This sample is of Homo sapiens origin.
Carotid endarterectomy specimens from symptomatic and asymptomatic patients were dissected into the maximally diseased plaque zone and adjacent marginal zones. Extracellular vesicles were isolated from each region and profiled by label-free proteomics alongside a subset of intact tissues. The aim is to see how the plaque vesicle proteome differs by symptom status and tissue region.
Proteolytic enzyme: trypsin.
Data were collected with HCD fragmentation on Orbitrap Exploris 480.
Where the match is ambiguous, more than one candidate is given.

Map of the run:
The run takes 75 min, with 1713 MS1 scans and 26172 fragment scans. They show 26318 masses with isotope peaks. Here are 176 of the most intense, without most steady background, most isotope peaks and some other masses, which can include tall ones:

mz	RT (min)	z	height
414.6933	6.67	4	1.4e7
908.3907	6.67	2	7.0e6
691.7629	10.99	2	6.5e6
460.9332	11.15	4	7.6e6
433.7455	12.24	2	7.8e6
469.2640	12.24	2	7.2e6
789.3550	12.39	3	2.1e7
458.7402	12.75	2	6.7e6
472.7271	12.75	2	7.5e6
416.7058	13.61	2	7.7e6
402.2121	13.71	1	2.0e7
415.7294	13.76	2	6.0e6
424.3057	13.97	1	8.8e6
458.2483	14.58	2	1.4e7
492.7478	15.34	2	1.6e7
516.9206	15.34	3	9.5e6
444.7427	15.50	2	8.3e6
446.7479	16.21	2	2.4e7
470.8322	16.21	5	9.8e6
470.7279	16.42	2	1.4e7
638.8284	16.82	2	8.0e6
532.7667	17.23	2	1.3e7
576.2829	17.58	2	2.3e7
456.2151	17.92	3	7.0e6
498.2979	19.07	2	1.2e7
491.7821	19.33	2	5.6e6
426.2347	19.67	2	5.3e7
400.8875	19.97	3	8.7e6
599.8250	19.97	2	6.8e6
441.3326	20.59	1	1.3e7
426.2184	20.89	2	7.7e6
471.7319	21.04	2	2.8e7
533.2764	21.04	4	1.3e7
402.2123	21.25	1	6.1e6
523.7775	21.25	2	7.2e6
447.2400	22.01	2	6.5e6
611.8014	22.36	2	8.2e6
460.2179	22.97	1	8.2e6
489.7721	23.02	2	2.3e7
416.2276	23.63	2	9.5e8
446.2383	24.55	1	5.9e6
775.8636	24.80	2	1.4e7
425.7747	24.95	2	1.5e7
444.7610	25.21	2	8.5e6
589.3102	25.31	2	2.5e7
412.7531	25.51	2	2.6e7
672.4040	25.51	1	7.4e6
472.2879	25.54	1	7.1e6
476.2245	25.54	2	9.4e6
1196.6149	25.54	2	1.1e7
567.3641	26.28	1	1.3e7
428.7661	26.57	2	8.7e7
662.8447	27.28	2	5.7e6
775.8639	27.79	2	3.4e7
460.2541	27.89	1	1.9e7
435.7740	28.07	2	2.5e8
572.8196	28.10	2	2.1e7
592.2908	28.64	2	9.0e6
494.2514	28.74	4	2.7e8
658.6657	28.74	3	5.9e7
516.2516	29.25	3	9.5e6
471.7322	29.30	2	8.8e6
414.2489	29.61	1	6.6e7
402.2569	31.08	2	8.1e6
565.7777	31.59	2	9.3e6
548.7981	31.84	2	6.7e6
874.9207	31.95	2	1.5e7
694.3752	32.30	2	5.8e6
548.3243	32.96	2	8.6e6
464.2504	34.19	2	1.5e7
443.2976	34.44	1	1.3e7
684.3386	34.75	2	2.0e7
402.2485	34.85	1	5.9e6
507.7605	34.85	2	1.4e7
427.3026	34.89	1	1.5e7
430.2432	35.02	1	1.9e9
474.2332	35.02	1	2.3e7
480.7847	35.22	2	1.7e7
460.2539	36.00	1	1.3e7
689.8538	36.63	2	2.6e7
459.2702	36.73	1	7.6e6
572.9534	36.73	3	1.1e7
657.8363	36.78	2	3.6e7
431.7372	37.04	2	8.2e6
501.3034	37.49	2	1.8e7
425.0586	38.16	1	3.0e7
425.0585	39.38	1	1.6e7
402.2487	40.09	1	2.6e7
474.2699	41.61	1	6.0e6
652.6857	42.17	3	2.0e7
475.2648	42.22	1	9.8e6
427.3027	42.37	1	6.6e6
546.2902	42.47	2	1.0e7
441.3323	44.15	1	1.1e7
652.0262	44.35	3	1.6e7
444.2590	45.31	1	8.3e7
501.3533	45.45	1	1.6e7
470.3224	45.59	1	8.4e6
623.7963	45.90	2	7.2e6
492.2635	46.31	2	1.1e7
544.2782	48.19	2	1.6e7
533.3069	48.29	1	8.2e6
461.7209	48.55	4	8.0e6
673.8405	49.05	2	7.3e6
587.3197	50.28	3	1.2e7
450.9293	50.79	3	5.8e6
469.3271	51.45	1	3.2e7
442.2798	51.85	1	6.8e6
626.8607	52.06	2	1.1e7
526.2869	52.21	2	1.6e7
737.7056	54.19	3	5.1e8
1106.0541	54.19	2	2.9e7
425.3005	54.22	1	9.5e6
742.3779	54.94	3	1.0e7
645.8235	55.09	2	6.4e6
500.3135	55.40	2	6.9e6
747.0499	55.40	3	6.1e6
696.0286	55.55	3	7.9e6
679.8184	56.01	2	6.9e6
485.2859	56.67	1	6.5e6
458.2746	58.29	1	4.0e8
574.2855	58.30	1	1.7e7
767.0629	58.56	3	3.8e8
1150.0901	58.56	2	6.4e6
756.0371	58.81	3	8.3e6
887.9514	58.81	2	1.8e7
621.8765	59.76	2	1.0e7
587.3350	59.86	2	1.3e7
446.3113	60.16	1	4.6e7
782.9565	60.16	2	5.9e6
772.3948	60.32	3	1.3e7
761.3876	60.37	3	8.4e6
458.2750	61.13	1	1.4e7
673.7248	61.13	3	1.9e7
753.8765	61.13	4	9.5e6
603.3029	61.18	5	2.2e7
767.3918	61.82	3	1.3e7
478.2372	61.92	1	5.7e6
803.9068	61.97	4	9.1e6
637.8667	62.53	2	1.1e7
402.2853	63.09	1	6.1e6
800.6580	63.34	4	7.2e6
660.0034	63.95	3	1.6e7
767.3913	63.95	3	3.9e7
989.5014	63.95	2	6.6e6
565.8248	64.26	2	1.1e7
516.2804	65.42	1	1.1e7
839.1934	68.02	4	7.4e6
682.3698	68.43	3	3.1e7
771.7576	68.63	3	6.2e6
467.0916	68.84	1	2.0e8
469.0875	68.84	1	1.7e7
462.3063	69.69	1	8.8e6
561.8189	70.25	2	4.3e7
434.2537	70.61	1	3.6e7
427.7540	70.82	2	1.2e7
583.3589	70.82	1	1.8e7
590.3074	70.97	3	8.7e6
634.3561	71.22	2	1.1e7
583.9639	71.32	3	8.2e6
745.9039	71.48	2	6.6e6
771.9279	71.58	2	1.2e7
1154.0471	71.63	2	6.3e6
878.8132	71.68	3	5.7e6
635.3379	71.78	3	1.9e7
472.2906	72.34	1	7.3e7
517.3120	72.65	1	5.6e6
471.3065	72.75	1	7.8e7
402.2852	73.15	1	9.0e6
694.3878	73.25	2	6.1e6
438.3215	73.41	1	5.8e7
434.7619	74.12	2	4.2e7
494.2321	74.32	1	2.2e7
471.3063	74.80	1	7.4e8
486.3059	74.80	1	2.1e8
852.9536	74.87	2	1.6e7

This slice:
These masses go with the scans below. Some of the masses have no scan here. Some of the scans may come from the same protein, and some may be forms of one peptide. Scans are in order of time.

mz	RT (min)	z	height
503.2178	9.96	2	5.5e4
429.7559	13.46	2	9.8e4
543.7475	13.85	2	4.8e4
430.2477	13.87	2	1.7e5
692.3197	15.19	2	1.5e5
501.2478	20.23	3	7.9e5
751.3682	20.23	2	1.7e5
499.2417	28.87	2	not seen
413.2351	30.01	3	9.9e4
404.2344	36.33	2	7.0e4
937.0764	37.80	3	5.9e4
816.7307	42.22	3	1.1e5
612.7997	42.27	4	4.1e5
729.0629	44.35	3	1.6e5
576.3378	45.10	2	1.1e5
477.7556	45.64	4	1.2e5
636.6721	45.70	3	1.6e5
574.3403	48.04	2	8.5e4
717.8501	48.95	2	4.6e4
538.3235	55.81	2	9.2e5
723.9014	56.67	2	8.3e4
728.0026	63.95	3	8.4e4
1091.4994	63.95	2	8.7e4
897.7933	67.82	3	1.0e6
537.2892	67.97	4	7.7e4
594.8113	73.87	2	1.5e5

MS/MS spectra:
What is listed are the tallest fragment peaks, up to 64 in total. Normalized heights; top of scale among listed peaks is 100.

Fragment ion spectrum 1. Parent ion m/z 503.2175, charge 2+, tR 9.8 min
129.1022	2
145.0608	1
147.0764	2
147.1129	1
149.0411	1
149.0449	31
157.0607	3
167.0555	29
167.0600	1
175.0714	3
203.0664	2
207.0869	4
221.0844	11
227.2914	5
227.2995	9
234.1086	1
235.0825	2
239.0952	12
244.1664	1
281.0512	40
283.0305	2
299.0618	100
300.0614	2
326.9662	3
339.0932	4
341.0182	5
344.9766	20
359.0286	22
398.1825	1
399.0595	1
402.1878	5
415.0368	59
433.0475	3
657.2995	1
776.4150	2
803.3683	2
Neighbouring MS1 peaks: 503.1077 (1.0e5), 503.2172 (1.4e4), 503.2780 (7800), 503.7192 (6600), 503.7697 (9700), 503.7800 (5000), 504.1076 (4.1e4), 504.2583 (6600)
Suggested sequence: SDPYHATSGA (low, 50%); or something unlisted (low, 50%)
Protein: Gap junction alpha-1 protein (GJA1, P17302), if the peptide is right
Ion assignments: [(147.0764, "y2"), (175.0714, "a2"), (203.0664, "b2"), (234.1086, "y3"), (402.1878, "y8 2+"), (803.3683, "y8")]

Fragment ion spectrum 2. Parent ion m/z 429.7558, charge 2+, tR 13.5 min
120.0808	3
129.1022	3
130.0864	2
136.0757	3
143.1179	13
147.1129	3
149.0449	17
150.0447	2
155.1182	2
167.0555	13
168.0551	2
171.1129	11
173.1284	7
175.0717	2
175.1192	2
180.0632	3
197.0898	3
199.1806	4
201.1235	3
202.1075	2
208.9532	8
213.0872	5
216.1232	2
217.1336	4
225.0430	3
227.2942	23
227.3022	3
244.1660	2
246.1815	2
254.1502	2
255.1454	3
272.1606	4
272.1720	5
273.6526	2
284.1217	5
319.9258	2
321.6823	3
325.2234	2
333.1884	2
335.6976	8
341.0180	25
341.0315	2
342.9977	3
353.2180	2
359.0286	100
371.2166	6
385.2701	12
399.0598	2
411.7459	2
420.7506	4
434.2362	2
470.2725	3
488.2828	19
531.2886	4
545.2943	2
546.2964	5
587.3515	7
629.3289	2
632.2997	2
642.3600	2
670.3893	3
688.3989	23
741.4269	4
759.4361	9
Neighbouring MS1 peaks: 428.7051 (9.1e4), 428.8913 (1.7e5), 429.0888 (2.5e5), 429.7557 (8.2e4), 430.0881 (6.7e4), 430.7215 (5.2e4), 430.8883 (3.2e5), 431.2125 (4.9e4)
Suggested sequence: unassigned

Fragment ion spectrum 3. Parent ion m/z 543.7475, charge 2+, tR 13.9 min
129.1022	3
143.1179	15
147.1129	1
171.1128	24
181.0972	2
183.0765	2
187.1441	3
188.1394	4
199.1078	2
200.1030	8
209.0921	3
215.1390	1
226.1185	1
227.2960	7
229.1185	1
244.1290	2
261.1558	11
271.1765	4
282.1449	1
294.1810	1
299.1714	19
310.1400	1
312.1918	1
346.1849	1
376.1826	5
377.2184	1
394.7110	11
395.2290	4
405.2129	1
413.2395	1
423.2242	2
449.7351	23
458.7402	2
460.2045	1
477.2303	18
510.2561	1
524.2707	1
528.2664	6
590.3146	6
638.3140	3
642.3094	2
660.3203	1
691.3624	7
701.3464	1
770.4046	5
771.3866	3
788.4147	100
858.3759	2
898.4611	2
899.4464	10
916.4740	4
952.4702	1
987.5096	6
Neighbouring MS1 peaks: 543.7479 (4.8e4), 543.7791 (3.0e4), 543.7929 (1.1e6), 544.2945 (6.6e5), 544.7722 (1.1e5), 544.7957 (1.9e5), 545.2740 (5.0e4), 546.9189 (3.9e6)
Suggested sequence: no reliable match

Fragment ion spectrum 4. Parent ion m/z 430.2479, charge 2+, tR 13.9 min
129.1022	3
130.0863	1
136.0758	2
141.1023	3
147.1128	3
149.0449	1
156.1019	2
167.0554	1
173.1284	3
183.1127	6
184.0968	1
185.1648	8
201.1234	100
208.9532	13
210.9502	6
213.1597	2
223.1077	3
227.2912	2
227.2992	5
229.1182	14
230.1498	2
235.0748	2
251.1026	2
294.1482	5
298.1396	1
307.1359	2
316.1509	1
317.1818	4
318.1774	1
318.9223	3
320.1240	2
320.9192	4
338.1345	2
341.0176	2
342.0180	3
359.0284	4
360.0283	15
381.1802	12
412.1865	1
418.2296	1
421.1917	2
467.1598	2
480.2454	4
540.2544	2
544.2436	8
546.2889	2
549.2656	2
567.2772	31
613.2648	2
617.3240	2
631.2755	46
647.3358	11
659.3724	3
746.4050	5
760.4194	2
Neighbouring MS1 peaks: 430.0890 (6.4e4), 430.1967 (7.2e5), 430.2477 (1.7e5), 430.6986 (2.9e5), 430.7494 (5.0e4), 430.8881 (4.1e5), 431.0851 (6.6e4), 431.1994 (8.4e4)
Suggested sequence: LSIQSSPK (very high, 99%)
Protein: Coagulation factor XIII A chain (F13A1, P00488)
Ion assignments: [(129.1022, "y1-H2O"), (130.0863, "y1-NH3"), (147.1128, "y1"), (173.1284, "a2"), (183.1127, "b2-H2O"), (201.1234, "b2"), (418.2296, "y4"), (546.2889, "y5"), (659.3724, "y6"), (746.4050, "y7")]

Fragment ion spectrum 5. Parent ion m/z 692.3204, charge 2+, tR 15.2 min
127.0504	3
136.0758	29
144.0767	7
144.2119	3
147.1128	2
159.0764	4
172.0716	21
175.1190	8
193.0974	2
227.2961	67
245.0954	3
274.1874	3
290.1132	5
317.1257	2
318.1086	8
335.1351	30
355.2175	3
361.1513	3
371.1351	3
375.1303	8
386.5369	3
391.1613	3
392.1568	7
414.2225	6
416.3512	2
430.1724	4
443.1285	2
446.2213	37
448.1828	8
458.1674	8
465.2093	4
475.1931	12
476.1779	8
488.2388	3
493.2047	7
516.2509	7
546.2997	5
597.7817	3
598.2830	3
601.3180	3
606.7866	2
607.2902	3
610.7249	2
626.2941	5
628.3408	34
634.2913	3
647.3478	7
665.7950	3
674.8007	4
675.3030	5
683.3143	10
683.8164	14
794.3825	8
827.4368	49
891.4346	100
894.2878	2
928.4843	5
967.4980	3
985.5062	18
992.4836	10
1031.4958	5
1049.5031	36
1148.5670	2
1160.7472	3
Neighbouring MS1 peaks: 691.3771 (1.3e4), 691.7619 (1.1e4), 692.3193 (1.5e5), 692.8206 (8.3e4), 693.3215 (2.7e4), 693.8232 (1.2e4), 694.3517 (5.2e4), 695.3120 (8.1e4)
Suggested sequence: NGYGTPM(+15.99)TSNAVR (very high, 99%)
Protein: Junctional adhesion molecule A (F11R, Q9Y624)
Ion assignments: [(136.0758, "immonium Y"), (144.0767, "a2"), (159.0764, "internal GT"), (172.0716, "b2"), (175.1190, "y1"), (245.0954, "internal PM(+15.99)"), (274.1874, "y2"), (317.1257, "b3-H2O"), (318.1086, "b3-NH3"), (335.1351, "b3"), (375.1303, "b4-NH3"), (392.1568, "b4"), (414.2225, "y8-CH4SO 2+"), (446.2213, "y8 2+"), (465.2093, "a5"), (475.1931, "b5-H2O"), (476.1779, "b5-NH3"), (493.2047, "b5"), (516.2509, "y10-H2O 2+"), (546.2997, "y5"), (597.7817, "y11-H2O 2+"), (598.2830, "y11-H2O 2+ 13C"), (606.7866, "y11 2+"), (607.2902, "y11 2+ 13C"), (626.2941, "y12-H2O 2+"), (647.3478, "y6"), (683.3143, "precursor-H2O 2+"), (683.8164, "precursor-H2O 2+ 13C"), (794.3825, "y7"), (827.4368, "y8-CH4SO"), (891.4346, "y8"), (928.4843, "y9-CH4SO"), (985.5062, "y10-CH4SO"), (992.4836, "y9"), (1031.4958, "y10-H2O"), (1049.5031, "y10"), (1148.5670, "y11-CH4SO")]

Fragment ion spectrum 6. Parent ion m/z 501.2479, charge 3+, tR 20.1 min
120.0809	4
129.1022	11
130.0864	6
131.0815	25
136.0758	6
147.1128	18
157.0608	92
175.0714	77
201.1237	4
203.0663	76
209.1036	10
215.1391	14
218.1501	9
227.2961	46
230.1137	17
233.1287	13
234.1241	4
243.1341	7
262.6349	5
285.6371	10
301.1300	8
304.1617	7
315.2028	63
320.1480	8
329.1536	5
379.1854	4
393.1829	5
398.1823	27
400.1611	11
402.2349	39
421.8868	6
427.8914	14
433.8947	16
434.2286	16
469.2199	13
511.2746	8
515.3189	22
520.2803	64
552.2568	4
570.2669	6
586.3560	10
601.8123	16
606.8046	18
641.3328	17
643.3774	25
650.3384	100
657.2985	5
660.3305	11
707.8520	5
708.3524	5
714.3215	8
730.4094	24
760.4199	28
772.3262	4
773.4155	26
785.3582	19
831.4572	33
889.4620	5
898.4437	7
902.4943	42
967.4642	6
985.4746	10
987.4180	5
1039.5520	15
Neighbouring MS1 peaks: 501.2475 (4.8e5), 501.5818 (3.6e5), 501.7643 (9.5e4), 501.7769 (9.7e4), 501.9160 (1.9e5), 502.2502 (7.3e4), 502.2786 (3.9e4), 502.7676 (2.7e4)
Suggested sequence: SDPYHATSGALSPAK (very high, 99%)
Protein: Gap junction alpha-1 protein (GJA1, P17302)
Ion assignments: [(129.1022, "y1-H2O"), (130.0864, "y1-NH3"), (136.0758, "immonium Y"), (147.1128, "y1"), (175.0714, "a2"), (201.1237, "y2-NH3"), (203.0663, "b2"), (209.1036, "internal HA"), (218.1501, "y2"), (301.1300, "internal YH"), (315.2028, "y3"), (398.1823, "internal PYH"), (402.2349, "y4"), (433.8947, "y13 3+"), (434.2286, "y13 3+ 13C"), (469.2199, "internal PYHA"), (511.2746, "y11-H2O 2+"), (515.3189, "y5"), (520.2803, "y11 2+"), (570.2669, "internal PYHAT"), (586.3560, "y6"), (601.8123, "y12 2+"), (641.3328, "y13-H2O 2+"), (643.3774, "y7"), (650.3384, "y13 2+"), (657.2985, "internal PYHATS"), (707.8520, "y14 2+"), (708.3524, "y14 2+ 13C"), (730.4094, "y8"), (772.3262, "b7"), (831.4572, "y9"), (902.4943, "y10"), (987.4180, "b10"), (1039.5520, "y11")]

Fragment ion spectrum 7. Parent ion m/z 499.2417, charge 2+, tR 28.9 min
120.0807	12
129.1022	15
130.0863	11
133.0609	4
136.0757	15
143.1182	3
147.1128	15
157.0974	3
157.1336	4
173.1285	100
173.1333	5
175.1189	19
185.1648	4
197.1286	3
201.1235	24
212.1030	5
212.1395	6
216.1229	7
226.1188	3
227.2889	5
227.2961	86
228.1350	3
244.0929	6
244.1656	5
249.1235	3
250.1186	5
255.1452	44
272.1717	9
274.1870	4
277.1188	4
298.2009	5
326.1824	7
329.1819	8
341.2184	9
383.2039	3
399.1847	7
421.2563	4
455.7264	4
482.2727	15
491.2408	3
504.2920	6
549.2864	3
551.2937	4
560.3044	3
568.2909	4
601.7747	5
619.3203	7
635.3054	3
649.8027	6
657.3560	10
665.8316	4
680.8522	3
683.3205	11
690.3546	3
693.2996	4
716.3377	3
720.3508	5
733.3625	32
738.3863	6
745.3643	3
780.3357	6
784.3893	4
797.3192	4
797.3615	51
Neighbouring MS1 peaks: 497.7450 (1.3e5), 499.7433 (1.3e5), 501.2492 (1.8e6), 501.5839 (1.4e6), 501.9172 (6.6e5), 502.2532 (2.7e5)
Suggested sequence: SLNDM(+15.99)FVR (very high, 99%)
Protein: Glypican-6 (GPC6, Q9Y625)
Ion assignments: [(120.0807, "immonium F"), (173.1285, "a2"), (175.1189, "y1"), (201.1235, "b2"), (274.1870, "y2"), (399.1847, "y6 2+"), (421.2563, "y3"), (455.7264, "y7 2+"), (504.2920, "y4-CH4SO"), (568.2909, "y4"), (619.3203, "y5-CH4SO"), (683.3205, "y5"), (733.3625, "y6-CH4SO"), (780.3357, "y6-NH3"), (797.3615, "y6")]

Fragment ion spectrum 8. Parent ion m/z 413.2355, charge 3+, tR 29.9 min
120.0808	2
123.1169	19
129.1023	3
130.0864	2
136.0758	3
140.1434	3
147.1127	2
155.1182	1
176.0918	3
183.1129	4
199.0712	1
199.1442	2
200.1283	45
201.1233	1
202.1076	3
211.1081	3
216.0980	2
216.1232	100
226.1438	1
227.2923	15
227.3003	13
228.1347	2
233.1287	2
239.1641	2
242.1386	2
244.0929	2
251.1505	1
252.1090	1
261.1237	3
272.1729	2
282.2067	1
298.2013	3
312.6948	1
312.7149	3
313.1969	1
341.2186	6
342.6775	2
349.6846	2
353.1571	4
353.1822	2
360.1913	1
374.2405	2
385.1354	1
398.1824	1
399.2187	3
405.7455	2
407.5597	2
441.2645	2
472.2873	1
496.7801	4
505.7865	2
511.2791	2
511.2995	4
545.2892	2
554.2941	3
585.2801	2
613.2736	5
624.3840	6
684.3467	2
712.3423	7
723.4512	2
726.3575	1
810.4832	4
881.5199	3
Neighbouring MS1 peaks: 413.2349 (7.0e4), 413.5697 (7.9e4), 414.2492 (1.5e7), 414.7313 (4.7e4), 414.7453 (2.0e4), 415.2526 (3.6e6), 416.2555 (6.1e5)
Suggested sequence: LNEASVLHNLK (high, 90%)
Protein: Myosin-10 (MYH10, P35580) (or a close relative)
Ion assignments: [(129.1023, "y1-H2O"), (130.0864, "y1-NH3"), (147.1127, "y1"), (211.1081, "b2-NH3"), (228.1347, "b2"), (312.6948, "y5 2+"), (374.2405, "y3"), (405.7455, "y7 2+"), (407.5597, "precursor-NH3 3+"), (441.2645, "y8 2+"), (496.7801, "y9-H2O 2+"), (505.7865, "y9 2+"), (511.2995, "y4"), (554.2941, "y10-NH3 2+"), (624.3840, "y5"), (723.4512, "y6"), (810.4832, "y7"), (881.5199, "y8")]

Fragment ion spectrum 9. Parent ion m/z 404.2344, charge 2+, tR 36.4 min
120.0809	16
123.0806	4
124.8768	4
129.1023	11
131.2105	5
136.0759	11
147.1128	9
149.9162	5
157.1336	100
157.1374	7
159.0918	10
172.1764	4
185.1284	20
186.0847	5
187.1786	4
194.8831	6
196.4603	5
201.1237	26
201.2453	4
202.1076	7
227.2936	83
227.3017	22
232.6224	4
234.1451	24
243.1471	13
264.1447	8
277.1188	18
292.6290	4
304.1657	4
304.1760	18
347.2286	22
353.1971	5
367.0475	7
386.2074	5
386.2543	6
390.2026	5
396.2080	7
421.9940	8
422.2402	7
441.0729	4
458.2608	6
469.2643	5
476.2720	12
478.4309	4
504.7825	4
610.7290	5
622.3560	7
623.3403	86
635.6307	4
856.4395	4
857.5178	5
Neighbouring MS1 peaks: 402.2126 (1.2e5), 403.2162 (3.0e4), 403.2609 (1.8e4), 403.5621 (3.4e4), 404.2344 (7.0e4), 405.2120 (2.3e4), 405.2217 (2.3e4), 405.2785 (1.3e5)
Suggested sequence: AIFELSK (low, 50%); or ALFEISK (low, 50%)
Protein: Caveolin-2 (CAV2, P51636) (or a close relative)
Ion assignments (first sequence): [(120.0809, "immonium F"), (129.1023, "y1-H2O"), (147.1128, "y1"), (157.1336, "a2"), (185.1284, "b2"), (201.1237, "internal LS"), (234.1451, "y2"), (277.1188, "internal FE"), (347.2286, "y3"), (390.2026, "internal IFE"), (458.2608, "y4-H2O"), (476.2720, "y4"), (623.3403, "y5")]

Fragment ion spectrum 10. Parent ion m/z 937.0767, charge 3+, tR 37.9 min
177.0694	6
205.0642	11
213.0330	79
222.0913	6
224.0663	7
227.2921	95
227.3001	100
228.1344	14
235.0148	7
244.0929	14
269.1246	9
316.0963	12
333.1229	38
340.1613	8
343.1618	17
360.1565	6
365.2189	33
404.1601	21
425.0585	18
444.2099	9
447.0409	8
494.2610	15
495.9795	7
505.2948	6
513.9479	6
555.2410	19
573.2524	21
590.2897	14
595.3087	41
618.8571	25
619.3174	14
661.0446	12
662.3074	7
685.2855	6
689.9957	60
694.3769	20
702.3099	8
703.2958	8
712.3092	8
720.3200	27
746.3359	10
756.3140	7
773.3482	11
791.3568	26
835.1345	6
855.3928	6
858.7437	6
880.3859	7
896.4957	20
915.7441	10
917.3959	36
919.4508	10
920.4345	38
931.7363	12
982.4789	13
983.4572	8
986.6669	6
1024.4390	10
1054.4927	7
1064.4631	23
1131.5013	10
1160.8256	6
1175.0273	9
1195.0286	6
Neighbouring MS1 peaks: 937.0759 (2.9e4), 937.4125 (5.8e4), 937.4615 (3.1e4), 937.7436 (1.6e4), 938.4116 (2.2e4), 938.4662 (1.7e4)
Suggested sequence: M(+15.99)GQAGSTISNSHAQPFDFPDDNQNSK (high, 90%)
Protein: Gap junction alpha-1 protein (GJA1, P17302)
Ion assignments: [(177.0694, "a2"), (205.0642, "b2"), (269.1246, "b3-CH4SO"), (316.0963, "b3-NH3"), (333.1229, "b3"), (340.1613, "b4-CH4SO"), (360.1565, "internal PFD"), (404.1601, "b4"), (590.2897, "y5"), (712.3092, "y12 2+"), (880.3859, "y15 2+"), (915.7441, "precursor-CH4SO 3+"), (917.3959, "y8"), (1024.4390, "y18 2+"), (1064.4631, "y9"), (1131.5013, "y20 2+"), (1175.0273, "y21 2+"), (1195.0286, "y22-NH3 2+")]

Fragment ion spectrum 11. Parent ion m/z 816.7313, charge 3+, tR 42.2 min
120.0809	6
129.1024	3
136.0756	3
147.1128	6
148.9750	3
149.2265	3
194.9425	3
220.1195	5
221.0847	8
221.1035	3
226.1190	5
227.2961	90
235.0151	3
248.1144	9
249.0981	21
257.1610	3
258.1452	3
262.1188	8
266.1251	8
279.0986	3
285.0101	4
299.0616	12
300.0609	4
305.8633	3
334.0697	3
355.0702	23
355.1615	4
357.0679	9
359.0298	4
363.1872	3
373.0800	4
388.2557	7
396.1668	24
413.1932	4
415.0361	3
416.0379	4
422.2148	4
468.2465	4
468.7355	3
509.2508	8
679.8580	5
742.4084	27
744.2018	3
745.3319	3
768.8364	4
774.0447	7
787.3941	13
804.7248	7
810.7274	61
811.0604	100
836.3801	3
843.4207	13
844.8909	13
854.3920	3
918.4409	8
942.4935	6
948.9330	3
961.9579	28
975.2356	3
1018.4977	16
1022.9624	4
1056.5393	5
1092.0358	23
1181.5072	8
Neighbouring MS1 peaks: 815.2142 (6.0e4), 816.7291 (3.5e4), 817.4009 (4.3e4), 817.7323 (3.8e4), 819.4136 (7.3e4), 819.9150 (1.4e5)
Suggested sequence: QHFISFDTDRSGTVDPQELQK (high, 90%)
Protein: Sorcin (SRI, P30626)
Ion assignments: [(120.0809, "immonium F"), (129.1024, "y1-H2O"), (147.1128, "y1"), (226.1190, "internal PQ"), (248.1144, "b2-H2O"), (249.0981, "b2-NH3"), (257.1610, "y2-H2O"), (258.1452, "y2-NH3"), (266.1251, "b2"), (355.1615, "internal PQE"), (388.2557, "y3"), (396.1668, "b3-NH3"), (413.1932, "b3"), (468.2465, "internal PQEL"), (509.2508, "b4-NH3"), (742.4084, "y6"), (774.0447, "y20 3+"), (787.3941, "y14 2+"), (810.7274, "precursor-H2O 3+"), (811.0604, "precursor-NH3 3+"), (844.8909, "b15-H2O 2+"), (918.4409, "y16 2+"), (961.9579, "y17 2+"), (1018.4977, "y18 2+"), (1092.0358, "y19 2+")]

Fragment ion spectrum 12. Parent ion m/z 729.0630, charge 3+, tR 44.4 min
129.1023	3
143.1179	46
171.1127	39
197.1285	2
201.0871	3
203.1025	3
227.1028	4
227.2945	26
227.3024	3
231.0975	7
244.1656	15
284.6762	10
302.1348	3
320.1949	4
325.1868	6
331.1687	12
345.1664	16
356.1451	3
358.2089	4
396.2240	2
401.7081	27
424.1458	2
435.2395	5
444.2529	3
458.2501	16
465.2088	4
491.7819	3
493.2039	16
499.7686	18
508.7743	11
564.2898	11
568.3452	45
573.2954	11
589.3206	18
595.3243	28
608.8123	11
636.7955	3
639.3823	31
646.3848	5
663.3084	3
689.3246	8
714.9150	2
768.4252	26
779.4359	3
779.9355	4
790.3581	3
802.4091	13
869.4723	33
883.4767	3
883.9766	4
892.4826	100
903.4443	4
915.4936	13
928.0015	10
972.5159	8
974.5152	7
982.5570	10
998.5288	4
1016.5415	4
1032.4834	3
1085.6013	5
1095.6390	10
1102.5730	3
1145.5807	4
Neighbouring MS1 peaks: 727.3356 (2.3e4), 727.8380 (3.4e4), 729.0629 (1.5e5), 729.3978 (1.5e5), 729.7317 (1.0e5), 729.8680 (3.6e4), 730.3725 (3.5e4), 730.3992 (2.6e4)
Suggested sequence: no reliable match

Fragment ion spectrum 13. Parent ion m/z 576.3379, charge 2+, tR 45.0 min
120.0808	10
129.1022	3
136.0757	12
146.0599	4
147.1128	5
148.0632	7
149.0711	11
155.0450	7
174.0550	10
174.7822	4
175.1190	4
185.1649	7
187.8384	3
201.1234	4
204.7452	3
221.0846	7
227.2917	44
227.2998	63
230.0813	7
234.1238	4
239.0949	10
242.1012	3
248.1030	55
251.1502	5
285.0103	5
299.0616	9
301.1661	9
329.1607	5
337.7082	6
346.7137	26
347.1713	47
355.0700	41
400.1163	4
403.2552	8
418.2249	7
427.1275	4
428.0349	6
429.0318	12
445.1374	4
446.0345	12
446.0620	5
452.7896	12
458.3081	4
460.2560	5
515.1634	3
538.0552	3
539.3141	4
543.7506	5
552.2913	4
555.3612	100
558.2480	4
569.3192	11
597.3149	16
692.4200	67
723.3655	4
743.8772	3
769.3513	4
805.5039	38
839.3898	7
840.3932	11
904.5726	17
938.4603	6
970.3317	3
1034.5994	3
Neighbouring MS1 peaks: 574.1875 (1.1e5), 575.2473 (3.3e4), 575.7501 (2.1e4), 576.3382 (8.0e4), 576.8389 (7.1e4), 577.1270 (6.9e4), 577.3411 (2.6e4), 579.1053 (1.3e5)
Suggested sequence: GW(+3.99)VIHPLGLR (high, 90%)
Protein: Band 3 anion transport protein (SLC4A1, P02730)
Ion assignments: [(175.1190, "y1"), (248.1030, "b2"), (251.1502, "internal IH"), (329.1607, "b3-H2O"), (346.7137, "y6 2+"), (347.1713, "b3"), (403.2552, "y7 2+"), (452.7896, "y8 2+"), (458.3081, "y4"), (460.2560, "b4"), (539.3141, "y9-NH3 2+"), (555.3612, "y5"), (569.3192, "a5"), (597.3149, "b5"), (692.4200, "y6"), (805.5039, "y7"), (904.5726, "y8")]

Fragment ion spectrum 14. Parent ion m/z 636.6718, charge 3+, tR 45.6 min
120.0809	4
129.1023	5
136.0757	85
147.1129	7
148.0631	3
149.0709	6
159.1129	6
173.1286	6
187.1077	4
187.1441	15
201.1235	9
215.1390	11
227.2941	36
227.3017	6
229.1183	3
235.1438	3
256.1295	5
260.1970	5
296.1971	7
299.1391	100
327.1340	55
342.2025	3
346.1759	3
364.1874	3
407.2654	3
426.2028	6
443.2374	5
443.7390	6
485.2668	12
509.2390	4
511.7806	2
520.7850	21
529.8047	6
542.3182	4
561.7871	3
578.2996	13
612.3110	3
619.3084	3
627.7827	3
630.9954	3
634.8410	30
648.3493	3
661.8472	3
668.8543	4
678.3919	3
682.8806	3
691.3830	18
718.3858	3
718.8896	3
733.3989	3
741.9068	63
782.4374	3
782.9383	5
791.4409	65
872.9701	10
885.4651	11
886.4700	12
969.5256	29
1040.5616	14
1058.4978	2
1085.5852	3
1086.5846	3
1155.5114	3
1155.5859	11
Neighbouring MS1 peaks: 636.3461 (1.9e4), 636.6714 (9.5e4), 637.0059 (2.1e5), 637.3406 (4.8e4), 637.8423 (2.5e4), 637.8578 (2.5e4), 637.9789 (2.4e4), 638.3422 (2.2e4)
Suggested sequence: YYVTIIDAPGHRDFIK (very high, 99%)
Protein: Elongation factor 1-alpha 1 (EEF1A1, P68104) (or a close relative)
Ion assignments: [(120.0809, "immonium F"), (129.1023, "y1-H2O"), (136.0757, "immonium Y"), (147.1129, "y1"), (173.1286, "internal VT-CO"), (187.1441, "internal TI-CO"), (201.1235, "internal VT"), (215.1390, "internal TI"), (229.1183, "internal ID"), (260.1970, "y2"), (299.1391, "a2"), (327.1340, "b2"), (342.2025, "internal IID"), (346.1759, "internal YVT-H2O"), (364.1874, "internal YVT"), (407.2654, "y3"), (426.2028, "b3"), (485.2668, "y8 2+"), (509.2390, "b4-H2O"), (511.7806, "y9-H2O 2+"), (520.7850, "y9 2+"), (578.2996, "y10 2+"), (630.9954, "precursor-NH3 3+"), (634.8410, "y11 2+"), (678.3919, "y5"), (691.3830, "y12 2+"), (733.3989, "y13-NH3 2+"), (741.9068, "y13 2+"), (782.4374, "y14-H2O 2+"), (791.4409, "y14 2+"), (872.9701, "y15 2+"), (969.5256, "y8"), (1040.5616, "y9"), (1155.5859, "y10")]

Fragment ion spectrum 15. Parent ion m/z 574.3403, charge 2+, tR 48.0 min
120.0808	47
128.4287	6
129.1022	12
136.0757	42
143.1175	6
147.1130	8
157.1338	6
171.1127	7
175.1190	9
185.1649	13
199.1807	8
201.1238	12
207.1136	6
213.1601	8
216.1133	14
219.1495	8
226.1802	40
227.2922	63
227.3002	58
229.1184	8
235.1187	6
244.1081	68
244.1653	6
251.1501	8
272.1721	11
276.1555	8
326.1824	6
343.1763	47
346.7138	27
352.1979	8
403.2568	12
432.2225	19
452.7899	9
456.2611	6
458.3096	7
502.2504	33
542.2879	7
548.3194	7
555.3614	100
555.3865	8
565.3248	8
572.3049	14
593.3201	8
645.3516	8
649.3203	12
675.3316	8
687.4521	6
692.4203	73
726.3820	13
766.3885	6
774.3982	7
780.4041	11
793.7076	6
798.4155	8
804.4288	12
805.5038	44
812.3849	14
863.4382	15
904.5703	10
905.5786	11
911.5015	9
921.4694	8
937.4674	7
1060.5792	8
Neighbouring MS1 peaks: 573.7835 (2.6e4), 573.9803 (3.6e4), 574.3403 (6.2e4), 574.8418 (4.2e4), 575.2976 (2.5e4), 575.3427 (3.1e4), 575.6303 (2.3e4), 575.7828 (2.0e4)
Relative to scan 13, the neutral mass is about 4.00 Da lighter. The peaks in common include that scan's y4, y5, y6, y6 2+, y7, y7 2+, y8 and y8 2+. Moved by the same mass: scan 13's b2 to 244.1081, b3 to 343.1763, b4 to 456.2611, b5 to 593.3201.
Suggested sequence: GWVIHPLGLR (very high, 99%)
Protein: Band 3 anion transport protein (SLC4A1, P02730)
Ion assignments: [(175.1190, "y1"), (216.1133, "a2"), (244.1081, "b2"), (343.1763, "b3"), (346.7138, "y6 2+"), (403.2568, "y7 2+"), (452.7899, "y8 2+"), (456.2611, "b4"), (458.3096, "y4"), (555.3614, "y5"), (565.3248, "a5"), (593.3201, "b5"), (692.4203, "y6"), (805.5038, "y7"), (904.5703, "y8"), (905.5786, "y8 13C")]
Probably mixed in: ITHPVYSLYFPEEK (3+), giving y1 147.1130, y2 276.1555, b3 352.1979, y4 502.2504, b5 548.3194, y5 649.3203, b7 798.4155, y6 812.3849, b8 911.5015

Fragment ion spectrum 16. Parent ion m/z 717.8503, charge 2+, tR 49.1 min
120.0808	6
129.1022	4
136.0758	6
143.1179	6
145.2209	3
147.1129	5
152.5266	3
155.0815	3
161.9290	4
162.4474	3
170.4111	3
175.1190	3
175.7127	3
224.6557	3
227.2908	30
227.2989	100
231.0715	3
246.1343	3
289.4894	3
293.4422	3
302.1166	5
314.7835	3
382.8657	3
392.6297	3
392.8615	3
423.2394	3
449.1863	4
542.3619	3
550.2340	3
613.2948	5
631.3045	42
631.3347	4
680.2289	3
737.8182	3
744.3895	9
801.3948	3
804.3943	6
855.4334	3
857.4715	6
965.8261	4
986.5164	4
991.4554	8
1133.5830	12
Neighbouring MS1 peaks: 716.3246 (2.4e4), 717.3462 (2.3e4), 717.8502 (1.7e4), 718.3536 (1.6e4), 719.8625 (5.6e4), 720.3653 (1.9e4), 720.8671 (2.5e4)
Suggested sequence: GPM(+15.99)FELLPGESNK (very high, 99%)
Protein: Serglycin (SRGN, P10124)
Ion assignments: [(120.0808, "immonium F"), (129.1022, "y1-H2O"), (147.1129, "y1"), (155.0815, "b2"), (302.1166, "b3"), (449.1863, "b4"), (613.2948, "y6-H2O"), (631.3045, "y6"), (744.3895, "y7"), (804.3943, "b7"), (857.4715, "y8"), (986.5164, "y9"), (1133.5830, "y10")]

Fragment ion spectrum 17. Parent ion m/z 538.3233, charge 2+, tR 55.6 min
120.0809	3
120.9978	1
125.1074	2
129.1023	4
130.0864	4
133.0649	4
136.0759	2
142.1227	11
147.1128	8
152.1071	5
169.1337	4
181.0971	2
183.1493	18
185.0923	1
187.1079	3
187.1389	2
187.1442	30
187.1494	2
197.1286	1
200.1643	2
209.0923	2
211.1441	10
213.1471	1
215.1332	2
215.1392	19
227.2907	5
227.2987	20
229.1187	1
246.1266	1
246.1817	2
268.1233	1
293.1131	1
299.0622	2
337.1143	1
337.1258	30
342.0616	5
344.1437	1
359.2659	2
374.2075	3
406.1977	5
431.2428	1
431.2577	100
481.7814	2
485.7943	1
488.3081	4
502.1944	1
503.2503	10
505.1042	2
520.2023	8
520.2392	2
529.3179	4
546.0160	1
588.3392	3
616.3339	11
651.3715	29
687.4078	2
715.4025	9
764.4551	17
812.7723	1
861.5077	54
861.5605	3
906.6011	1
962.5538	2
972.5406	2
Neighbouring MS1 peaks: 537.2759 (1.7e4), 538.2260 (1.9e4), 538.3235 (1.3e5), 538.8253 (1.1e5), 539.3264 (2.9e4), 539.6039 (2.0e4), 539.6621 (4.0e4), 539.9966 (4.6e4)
Suggested sequence: LTPLYELVK (very high, 99%)
Protein: Complement component C7 (C7, P10643)
Ion assignments: [(129.1023, "y1-H2O"), (130.0864, "y1-NH3"), (136.0759, "immonium Y"), (147.1128, "y1"), (183.1493, "internal PL-CO"), (187.1442, "a2"), (197.1286, "b2-H2O"), (211.1441, "internal PL"), (215.1392, "b2"), (246.1817, "y2"), (293.1131, "internal YE"), (359.2659, "y3"), (374.2075, "internal PLY"), (406.1977, "internal LYE"), (431.2577, "y7 2+"), (481.7814, "y8 2+"), (488.3081, "y4"), (503.2503, "internal PLYE"), (529.3179, "precursor-H2O 2+"), (588.3392, "b5"), (616.3339, "internal PLYEL"), (651.3715, "y5"), (715.4025, "internal PLYELV"), (764.4551, "y6"), (861.5077, "y7"), (962.5538, "y8")]

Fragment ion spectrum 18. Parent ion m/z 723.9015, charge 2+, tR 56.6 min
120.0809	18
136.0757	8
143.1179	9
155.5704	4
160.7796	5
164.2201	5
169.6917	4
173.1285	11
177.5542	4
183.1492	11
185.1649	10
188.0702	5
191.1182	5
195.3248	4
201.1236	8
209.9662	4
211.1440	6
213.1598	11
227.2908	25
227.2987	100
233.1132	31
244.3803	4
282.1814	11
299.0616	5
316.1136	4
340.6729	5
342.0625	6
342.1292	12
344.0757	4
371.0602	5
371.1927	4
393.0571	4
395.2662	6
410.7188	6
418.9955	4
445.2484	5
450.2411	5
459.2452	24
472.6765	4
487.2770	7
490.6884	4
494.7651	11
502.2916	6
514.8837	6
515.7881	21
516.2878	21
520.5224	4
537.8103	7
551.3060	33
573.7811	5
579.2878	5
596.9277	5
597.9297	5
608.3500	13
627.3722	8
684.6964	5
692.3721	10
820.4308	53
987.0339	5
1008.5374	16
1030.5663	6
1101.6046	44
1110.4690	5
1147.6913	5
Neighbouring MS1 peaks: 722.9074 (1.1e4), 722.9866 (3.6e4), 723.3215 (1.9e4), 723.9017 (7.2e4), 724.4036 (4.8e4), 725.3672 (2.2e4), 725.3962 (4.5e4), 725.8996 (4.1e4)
Suggested sequence: LAAGHELQPLAIVD (very high, 99%)
Protein: Gap junction alpha-1 protein (GJA1, P17302)
Ion assignments: [(233.1132, "y2"), (282.1814, "internal PLA"), (371.1927, "internal ELQ"), (395.2662, "internal PLAI"), (410.7188, "b8 2+"), (450.2411, "b5"), (459.2452, "b9 2+"), (515.7881, "b10 2+"), (516.2878, "b10 2+ 13C"), (551.3060, "b11 2+"), (579.2878, "b6"), (627.3722, "y6"), (692.3721, "b7"), (820.4308, "b8"), (1030.5663, "b10"), (1101.6046, "b11")]

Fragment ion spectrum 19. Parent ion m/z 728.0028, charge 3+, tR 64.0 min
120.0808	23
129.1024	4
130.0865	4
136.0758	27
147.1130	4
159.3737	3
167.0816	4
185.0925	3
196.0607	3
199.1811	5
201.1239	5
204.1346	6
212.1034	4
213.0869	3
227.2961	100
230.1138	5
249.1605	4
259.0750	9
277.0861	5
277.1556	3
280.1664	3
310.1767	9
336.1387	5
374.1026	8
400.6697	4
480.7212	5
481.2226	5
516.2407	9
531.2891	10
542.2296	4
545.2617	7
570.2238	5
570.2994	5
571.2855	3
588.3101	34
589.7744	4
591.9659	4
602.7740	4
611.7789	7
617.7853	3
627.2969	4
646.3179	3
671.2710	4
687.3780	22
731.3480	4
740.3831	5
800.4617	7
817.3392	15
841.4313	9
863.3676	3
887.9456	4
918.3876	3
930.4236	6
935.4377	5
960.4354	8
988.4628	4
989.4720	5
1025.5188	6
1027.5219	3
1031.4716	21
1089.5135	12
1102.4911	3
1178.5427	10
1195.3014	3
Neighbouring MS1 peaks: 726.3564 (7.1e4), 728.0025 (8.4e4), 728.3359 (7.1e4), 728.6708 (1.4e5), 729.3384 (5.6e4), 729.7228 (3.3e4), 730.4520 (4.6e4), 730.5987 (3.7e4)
Suggested sequence: EM(+15.99)DPVTQLYTM(+15.99)TSTLEYK (very high, 99%)
Protein: CD166 antigen (ALCAM, Q13740)
Ion assignments: [(129.1024, "y1-H2O"), (130.0865, "y1-NH3"), (136.0758, "immonium Y"), (147.1130, "y1"), (213.0869, "b2-CH4SO"), (259.0750, "b2-H2O"), (277.0861, "b2"), (310.1767, "y2"), (374.1026, "b3-H2O"), (545.2617, "y9 2+"), (570.2238, "b5-H2O"), (617.7853, "y10-H2O 2+"), (671.2710, "b6-H2O"), (740.3831, "y6"), (817.3392, "b7"), (841.4313, "y7"), (930.4236, "b8"), (988.4628, "y8"), (1025.5188, "y9-CH4SO"), (1089.5135, "y9")]

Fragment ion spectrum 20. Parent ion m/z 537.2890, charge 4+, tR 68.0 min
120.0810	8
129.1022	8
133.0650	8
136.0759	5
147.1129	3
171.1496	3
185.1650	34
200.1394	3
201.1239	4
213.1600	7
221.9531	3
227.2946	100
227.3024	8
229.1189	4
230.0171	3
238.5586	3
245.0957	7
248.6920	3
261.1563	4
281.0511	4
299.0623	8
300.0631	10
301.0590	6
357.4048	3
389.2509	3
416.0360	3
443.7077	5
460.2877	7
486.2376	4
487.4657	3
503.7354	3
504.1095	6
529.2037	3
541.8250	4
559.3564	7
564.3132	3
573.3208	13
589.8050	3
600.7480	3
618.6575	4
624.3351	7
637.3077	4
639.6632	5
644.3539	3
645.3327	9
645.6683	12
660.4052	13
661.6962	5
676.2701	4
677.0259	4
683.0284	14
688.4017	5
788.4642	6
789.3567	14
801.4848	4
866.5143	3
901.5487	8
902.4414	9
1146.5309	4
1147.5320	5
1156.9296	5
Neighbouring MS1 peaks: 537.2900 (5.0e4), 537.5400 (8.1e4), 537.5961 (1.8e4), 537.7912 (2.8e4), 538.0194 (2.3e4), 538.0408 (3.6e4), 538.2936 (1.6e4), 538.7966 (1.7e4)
Suggested sequence: VLDFEHFLPM(+15.99)LQTVAKNK (very high, 99%)
Protein: Myosin light polypeptide 6 (MYL6, P60660)
Ion assignments: [(120.0810, "immonium F"), (129.1022, "y1-H2O"), (147.1129, "y1"), (185.1650, "a2"), (213.1600, "b2"), (261.1563, "y2"), (389.2509, "y3"), (460.2877, "y4"), (486.2376, "internal PM(+15.99)LQ"), (529.2037, "internal DFEH"), (559.3564, "y5"), (564.3132, "y10-H2O 2+"), (573.3208, "y10 2+"), (645.3327, "y16 3+"), (645.6683, "y16 3+ 13C"), (660.4052, "y6"), (683.0284, "y17 3+"), (788.4642, "y7"), (901.5487, "y8")]

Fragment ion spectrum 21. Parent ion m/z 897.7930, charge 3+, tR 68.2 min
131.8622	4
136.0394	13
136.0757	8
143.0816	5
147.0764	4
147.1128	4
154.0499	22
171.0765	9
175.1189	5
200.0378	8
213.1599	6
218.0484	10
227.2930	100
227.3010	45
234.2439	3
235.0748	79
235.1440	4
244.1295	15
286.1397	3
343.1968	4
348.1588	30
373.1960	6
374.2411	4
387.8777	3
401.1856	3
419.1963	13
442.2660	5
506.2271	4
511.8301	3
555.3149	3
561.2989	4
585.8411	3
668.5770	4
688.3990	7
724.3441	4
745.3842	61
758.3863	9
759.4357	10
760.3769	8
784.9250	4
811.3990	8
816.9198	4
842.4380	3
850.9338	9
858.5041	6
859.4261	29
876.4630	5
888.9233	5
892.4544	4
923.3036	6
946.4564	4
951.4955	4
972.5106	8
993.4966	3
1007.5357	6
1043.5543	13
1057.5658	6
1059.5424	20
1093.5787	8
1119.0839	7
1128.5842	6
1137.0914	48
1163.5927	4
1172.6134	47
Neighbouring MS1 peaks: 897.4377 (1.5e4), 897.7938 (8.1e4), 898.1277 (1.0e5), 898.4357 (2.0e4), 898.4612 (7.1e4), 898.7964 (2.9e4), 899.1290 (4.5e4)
Suggested sequence: SM(+15.99)IASTAITVHYLDLSLNPSGEVTR (very high, 99%)
Protein: CD166 antigen (ALCAM, Q13740)
Ion assignments: [(136.0757, "immonium Y"), (171.0765, "b2-CH4SO"), (175.1189, "y1"), (235.0748, "b2"), (244.1295, "y4-NH3 2+"), (286.1397, "internal GEV"), (348.1588, "b3"), (373.1960, "y7 2+"), (401.1856, "b4-H2O"), (419.1963, "b4"), (506.2271, "b5"), (561.2989, "y5"), (745.3842, "y7"), (760.3769, "b14 2+"), (816.9198, "b15 2+"), (850.9338, "y15 2+"), (859.4261, "y8"), (876.4630, "precursor-CH4SO 3+"), (972.5106, "y9"), (1007.5357, "y18 2+"), (1059.5424, "y10"), (1093.5787, "y20 2+"), (1137.0914, "y21 2+")]

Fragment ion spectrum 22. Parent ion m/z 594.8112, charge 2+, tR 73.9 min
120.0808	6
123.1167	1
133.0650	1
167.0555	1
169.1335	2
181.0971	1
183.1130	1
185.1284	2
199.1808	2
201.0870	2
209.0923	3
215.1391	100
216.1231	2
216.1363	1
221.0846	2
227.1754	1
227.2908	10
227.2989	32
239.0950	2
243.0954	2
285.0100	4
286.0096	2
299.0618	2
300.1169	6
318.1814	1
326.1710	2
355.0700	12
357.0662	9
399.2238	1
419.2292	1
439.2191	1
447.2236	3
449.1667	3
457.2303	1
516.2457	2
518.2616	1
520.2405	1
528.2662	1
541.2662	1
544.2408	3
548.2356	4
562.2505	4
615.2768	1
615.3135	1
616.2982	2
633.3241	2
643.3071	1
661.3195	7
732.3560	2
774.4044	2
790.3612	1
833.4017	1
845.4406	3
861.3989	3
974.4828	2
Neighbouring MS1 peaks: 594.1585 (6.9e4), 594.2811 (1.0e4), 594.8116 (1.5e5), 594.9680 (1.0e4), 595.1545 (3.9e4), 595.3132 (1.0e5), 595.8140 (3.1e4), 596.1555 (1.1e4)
Suggested sequence: LGFEDVIAEPV (very high, 99%)
Protein: Caveolin-2 (CAV2, P51636)
Ion assignments: [(120.0808, "immonium F"), (185.1284, "internal IA"), (201.0870, "internal AE"), (215.1391, "y2"), (318.1814, "b3"), (326.1710, "y3-H2O"), (399.2238, "internal DVIA"), (419.2292, "a4"), (447.2236, "b4"), (449.1667, "internal GFED"), (457.2303, "internal EDVI"), (544.2408, "b5-H2O"), (562.2505, "b5"), (633.3241, "a6"), (643.3071, "b6-H2O"), (661.3195, "b6"), (774.4044, "b7"), (845.4406, "b8"), (974.4828, "b9")]

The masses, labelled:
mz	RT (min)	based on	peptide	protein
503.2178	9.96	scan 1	SDPYHATSGA (only a guess)	GJA1, if the peptide is right
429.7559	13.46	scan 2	unknown	-
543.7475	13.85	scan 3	unknown	-
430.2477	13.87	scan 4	LSIQSSPK	F13A1
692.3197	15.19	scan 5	NGYGTPM(+15.99)TSNAVR	F11R
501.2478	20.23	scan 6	SDPYHATSGALSPAK	GJA1
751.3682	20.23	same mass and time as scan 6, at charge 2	SDPYHATSGALSPAK	GJA1
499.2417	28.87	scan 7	SLNDM(+15.99)FVR	GPC6
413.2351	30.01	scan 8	LNEASVLHNLK	MYH10 (or a close relative)
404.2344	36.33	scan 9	AIFELSK (I or L uncertain)	CAV2 (or a close relative)
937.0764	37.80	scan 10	M(+15.99)GQAGSTISNSHAQPFDFPDDNQNSK	GJA1
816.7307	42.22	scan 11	QHFISFDTDRSGTVDPQELQK	SRI
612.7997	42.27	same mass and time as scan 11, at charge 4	QHFISFDTDRSGTVDPQELQK	SRI
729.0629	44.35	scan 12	unknown	-
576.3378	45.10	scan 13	GW(+3.99)VIHPLGLR	SLC4A1
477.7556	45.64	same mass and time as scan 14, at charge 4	YYVTIIDAPGHRDFIK	EEF1A1 (or a close relative)
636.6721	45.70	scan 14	YYVTIIDAPGHRDFIK	EEF1A1 (or a close relative)
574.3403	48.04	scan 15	GWVIHPLGLR	SLC4A1
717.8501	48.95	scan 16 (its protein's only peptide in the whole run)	GPM(+15.99)FELLPGESNK	SRGN (rests on one peptide)
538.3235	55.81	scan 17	LTPLYELVK	C7
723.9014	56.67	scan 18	LAAGHELQPLAIVD	GJA1
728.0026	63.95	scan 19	EM(+15.99)DPVTQLYTM(+15.99)TSTLEYK	ALCAM
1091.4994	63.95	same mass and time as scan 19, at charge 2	EM(+15.99)DPVTQLYTM(+15.99)TSTLEYK	ALCAM
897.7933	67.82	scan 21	SM(+15.99)IASTAITVHYLDLSLNPSGEVTR	ALCAM
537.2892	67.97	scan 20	VLDFEHFLPM(+15.99)LQTVAKNK	MYL6
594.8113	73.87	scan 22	LGFEDVIAEPV	CAV2

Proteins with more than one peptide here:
- Scans 6, 10 and 18: 3 peptides of Gap junction alpha-1 protein (GJA1, P17302). These scans cover residues 244-258, 320-345 and 347-360 of its 382 residues. Scan 1 may belong here too.
- Scans 9 and 22: 2 peptides of Caveolin-2 (CAV2, P51636). These scans cover residues 51-61 and 75-81 of its 162 residues. 1 of the peptides could also come from a close relative.
- Scans 19 and 21: 2 peptides of CD166 antigen (ALCAM, Q13740). These scans cover residues 191-208 and 320-344 of its 583 residues.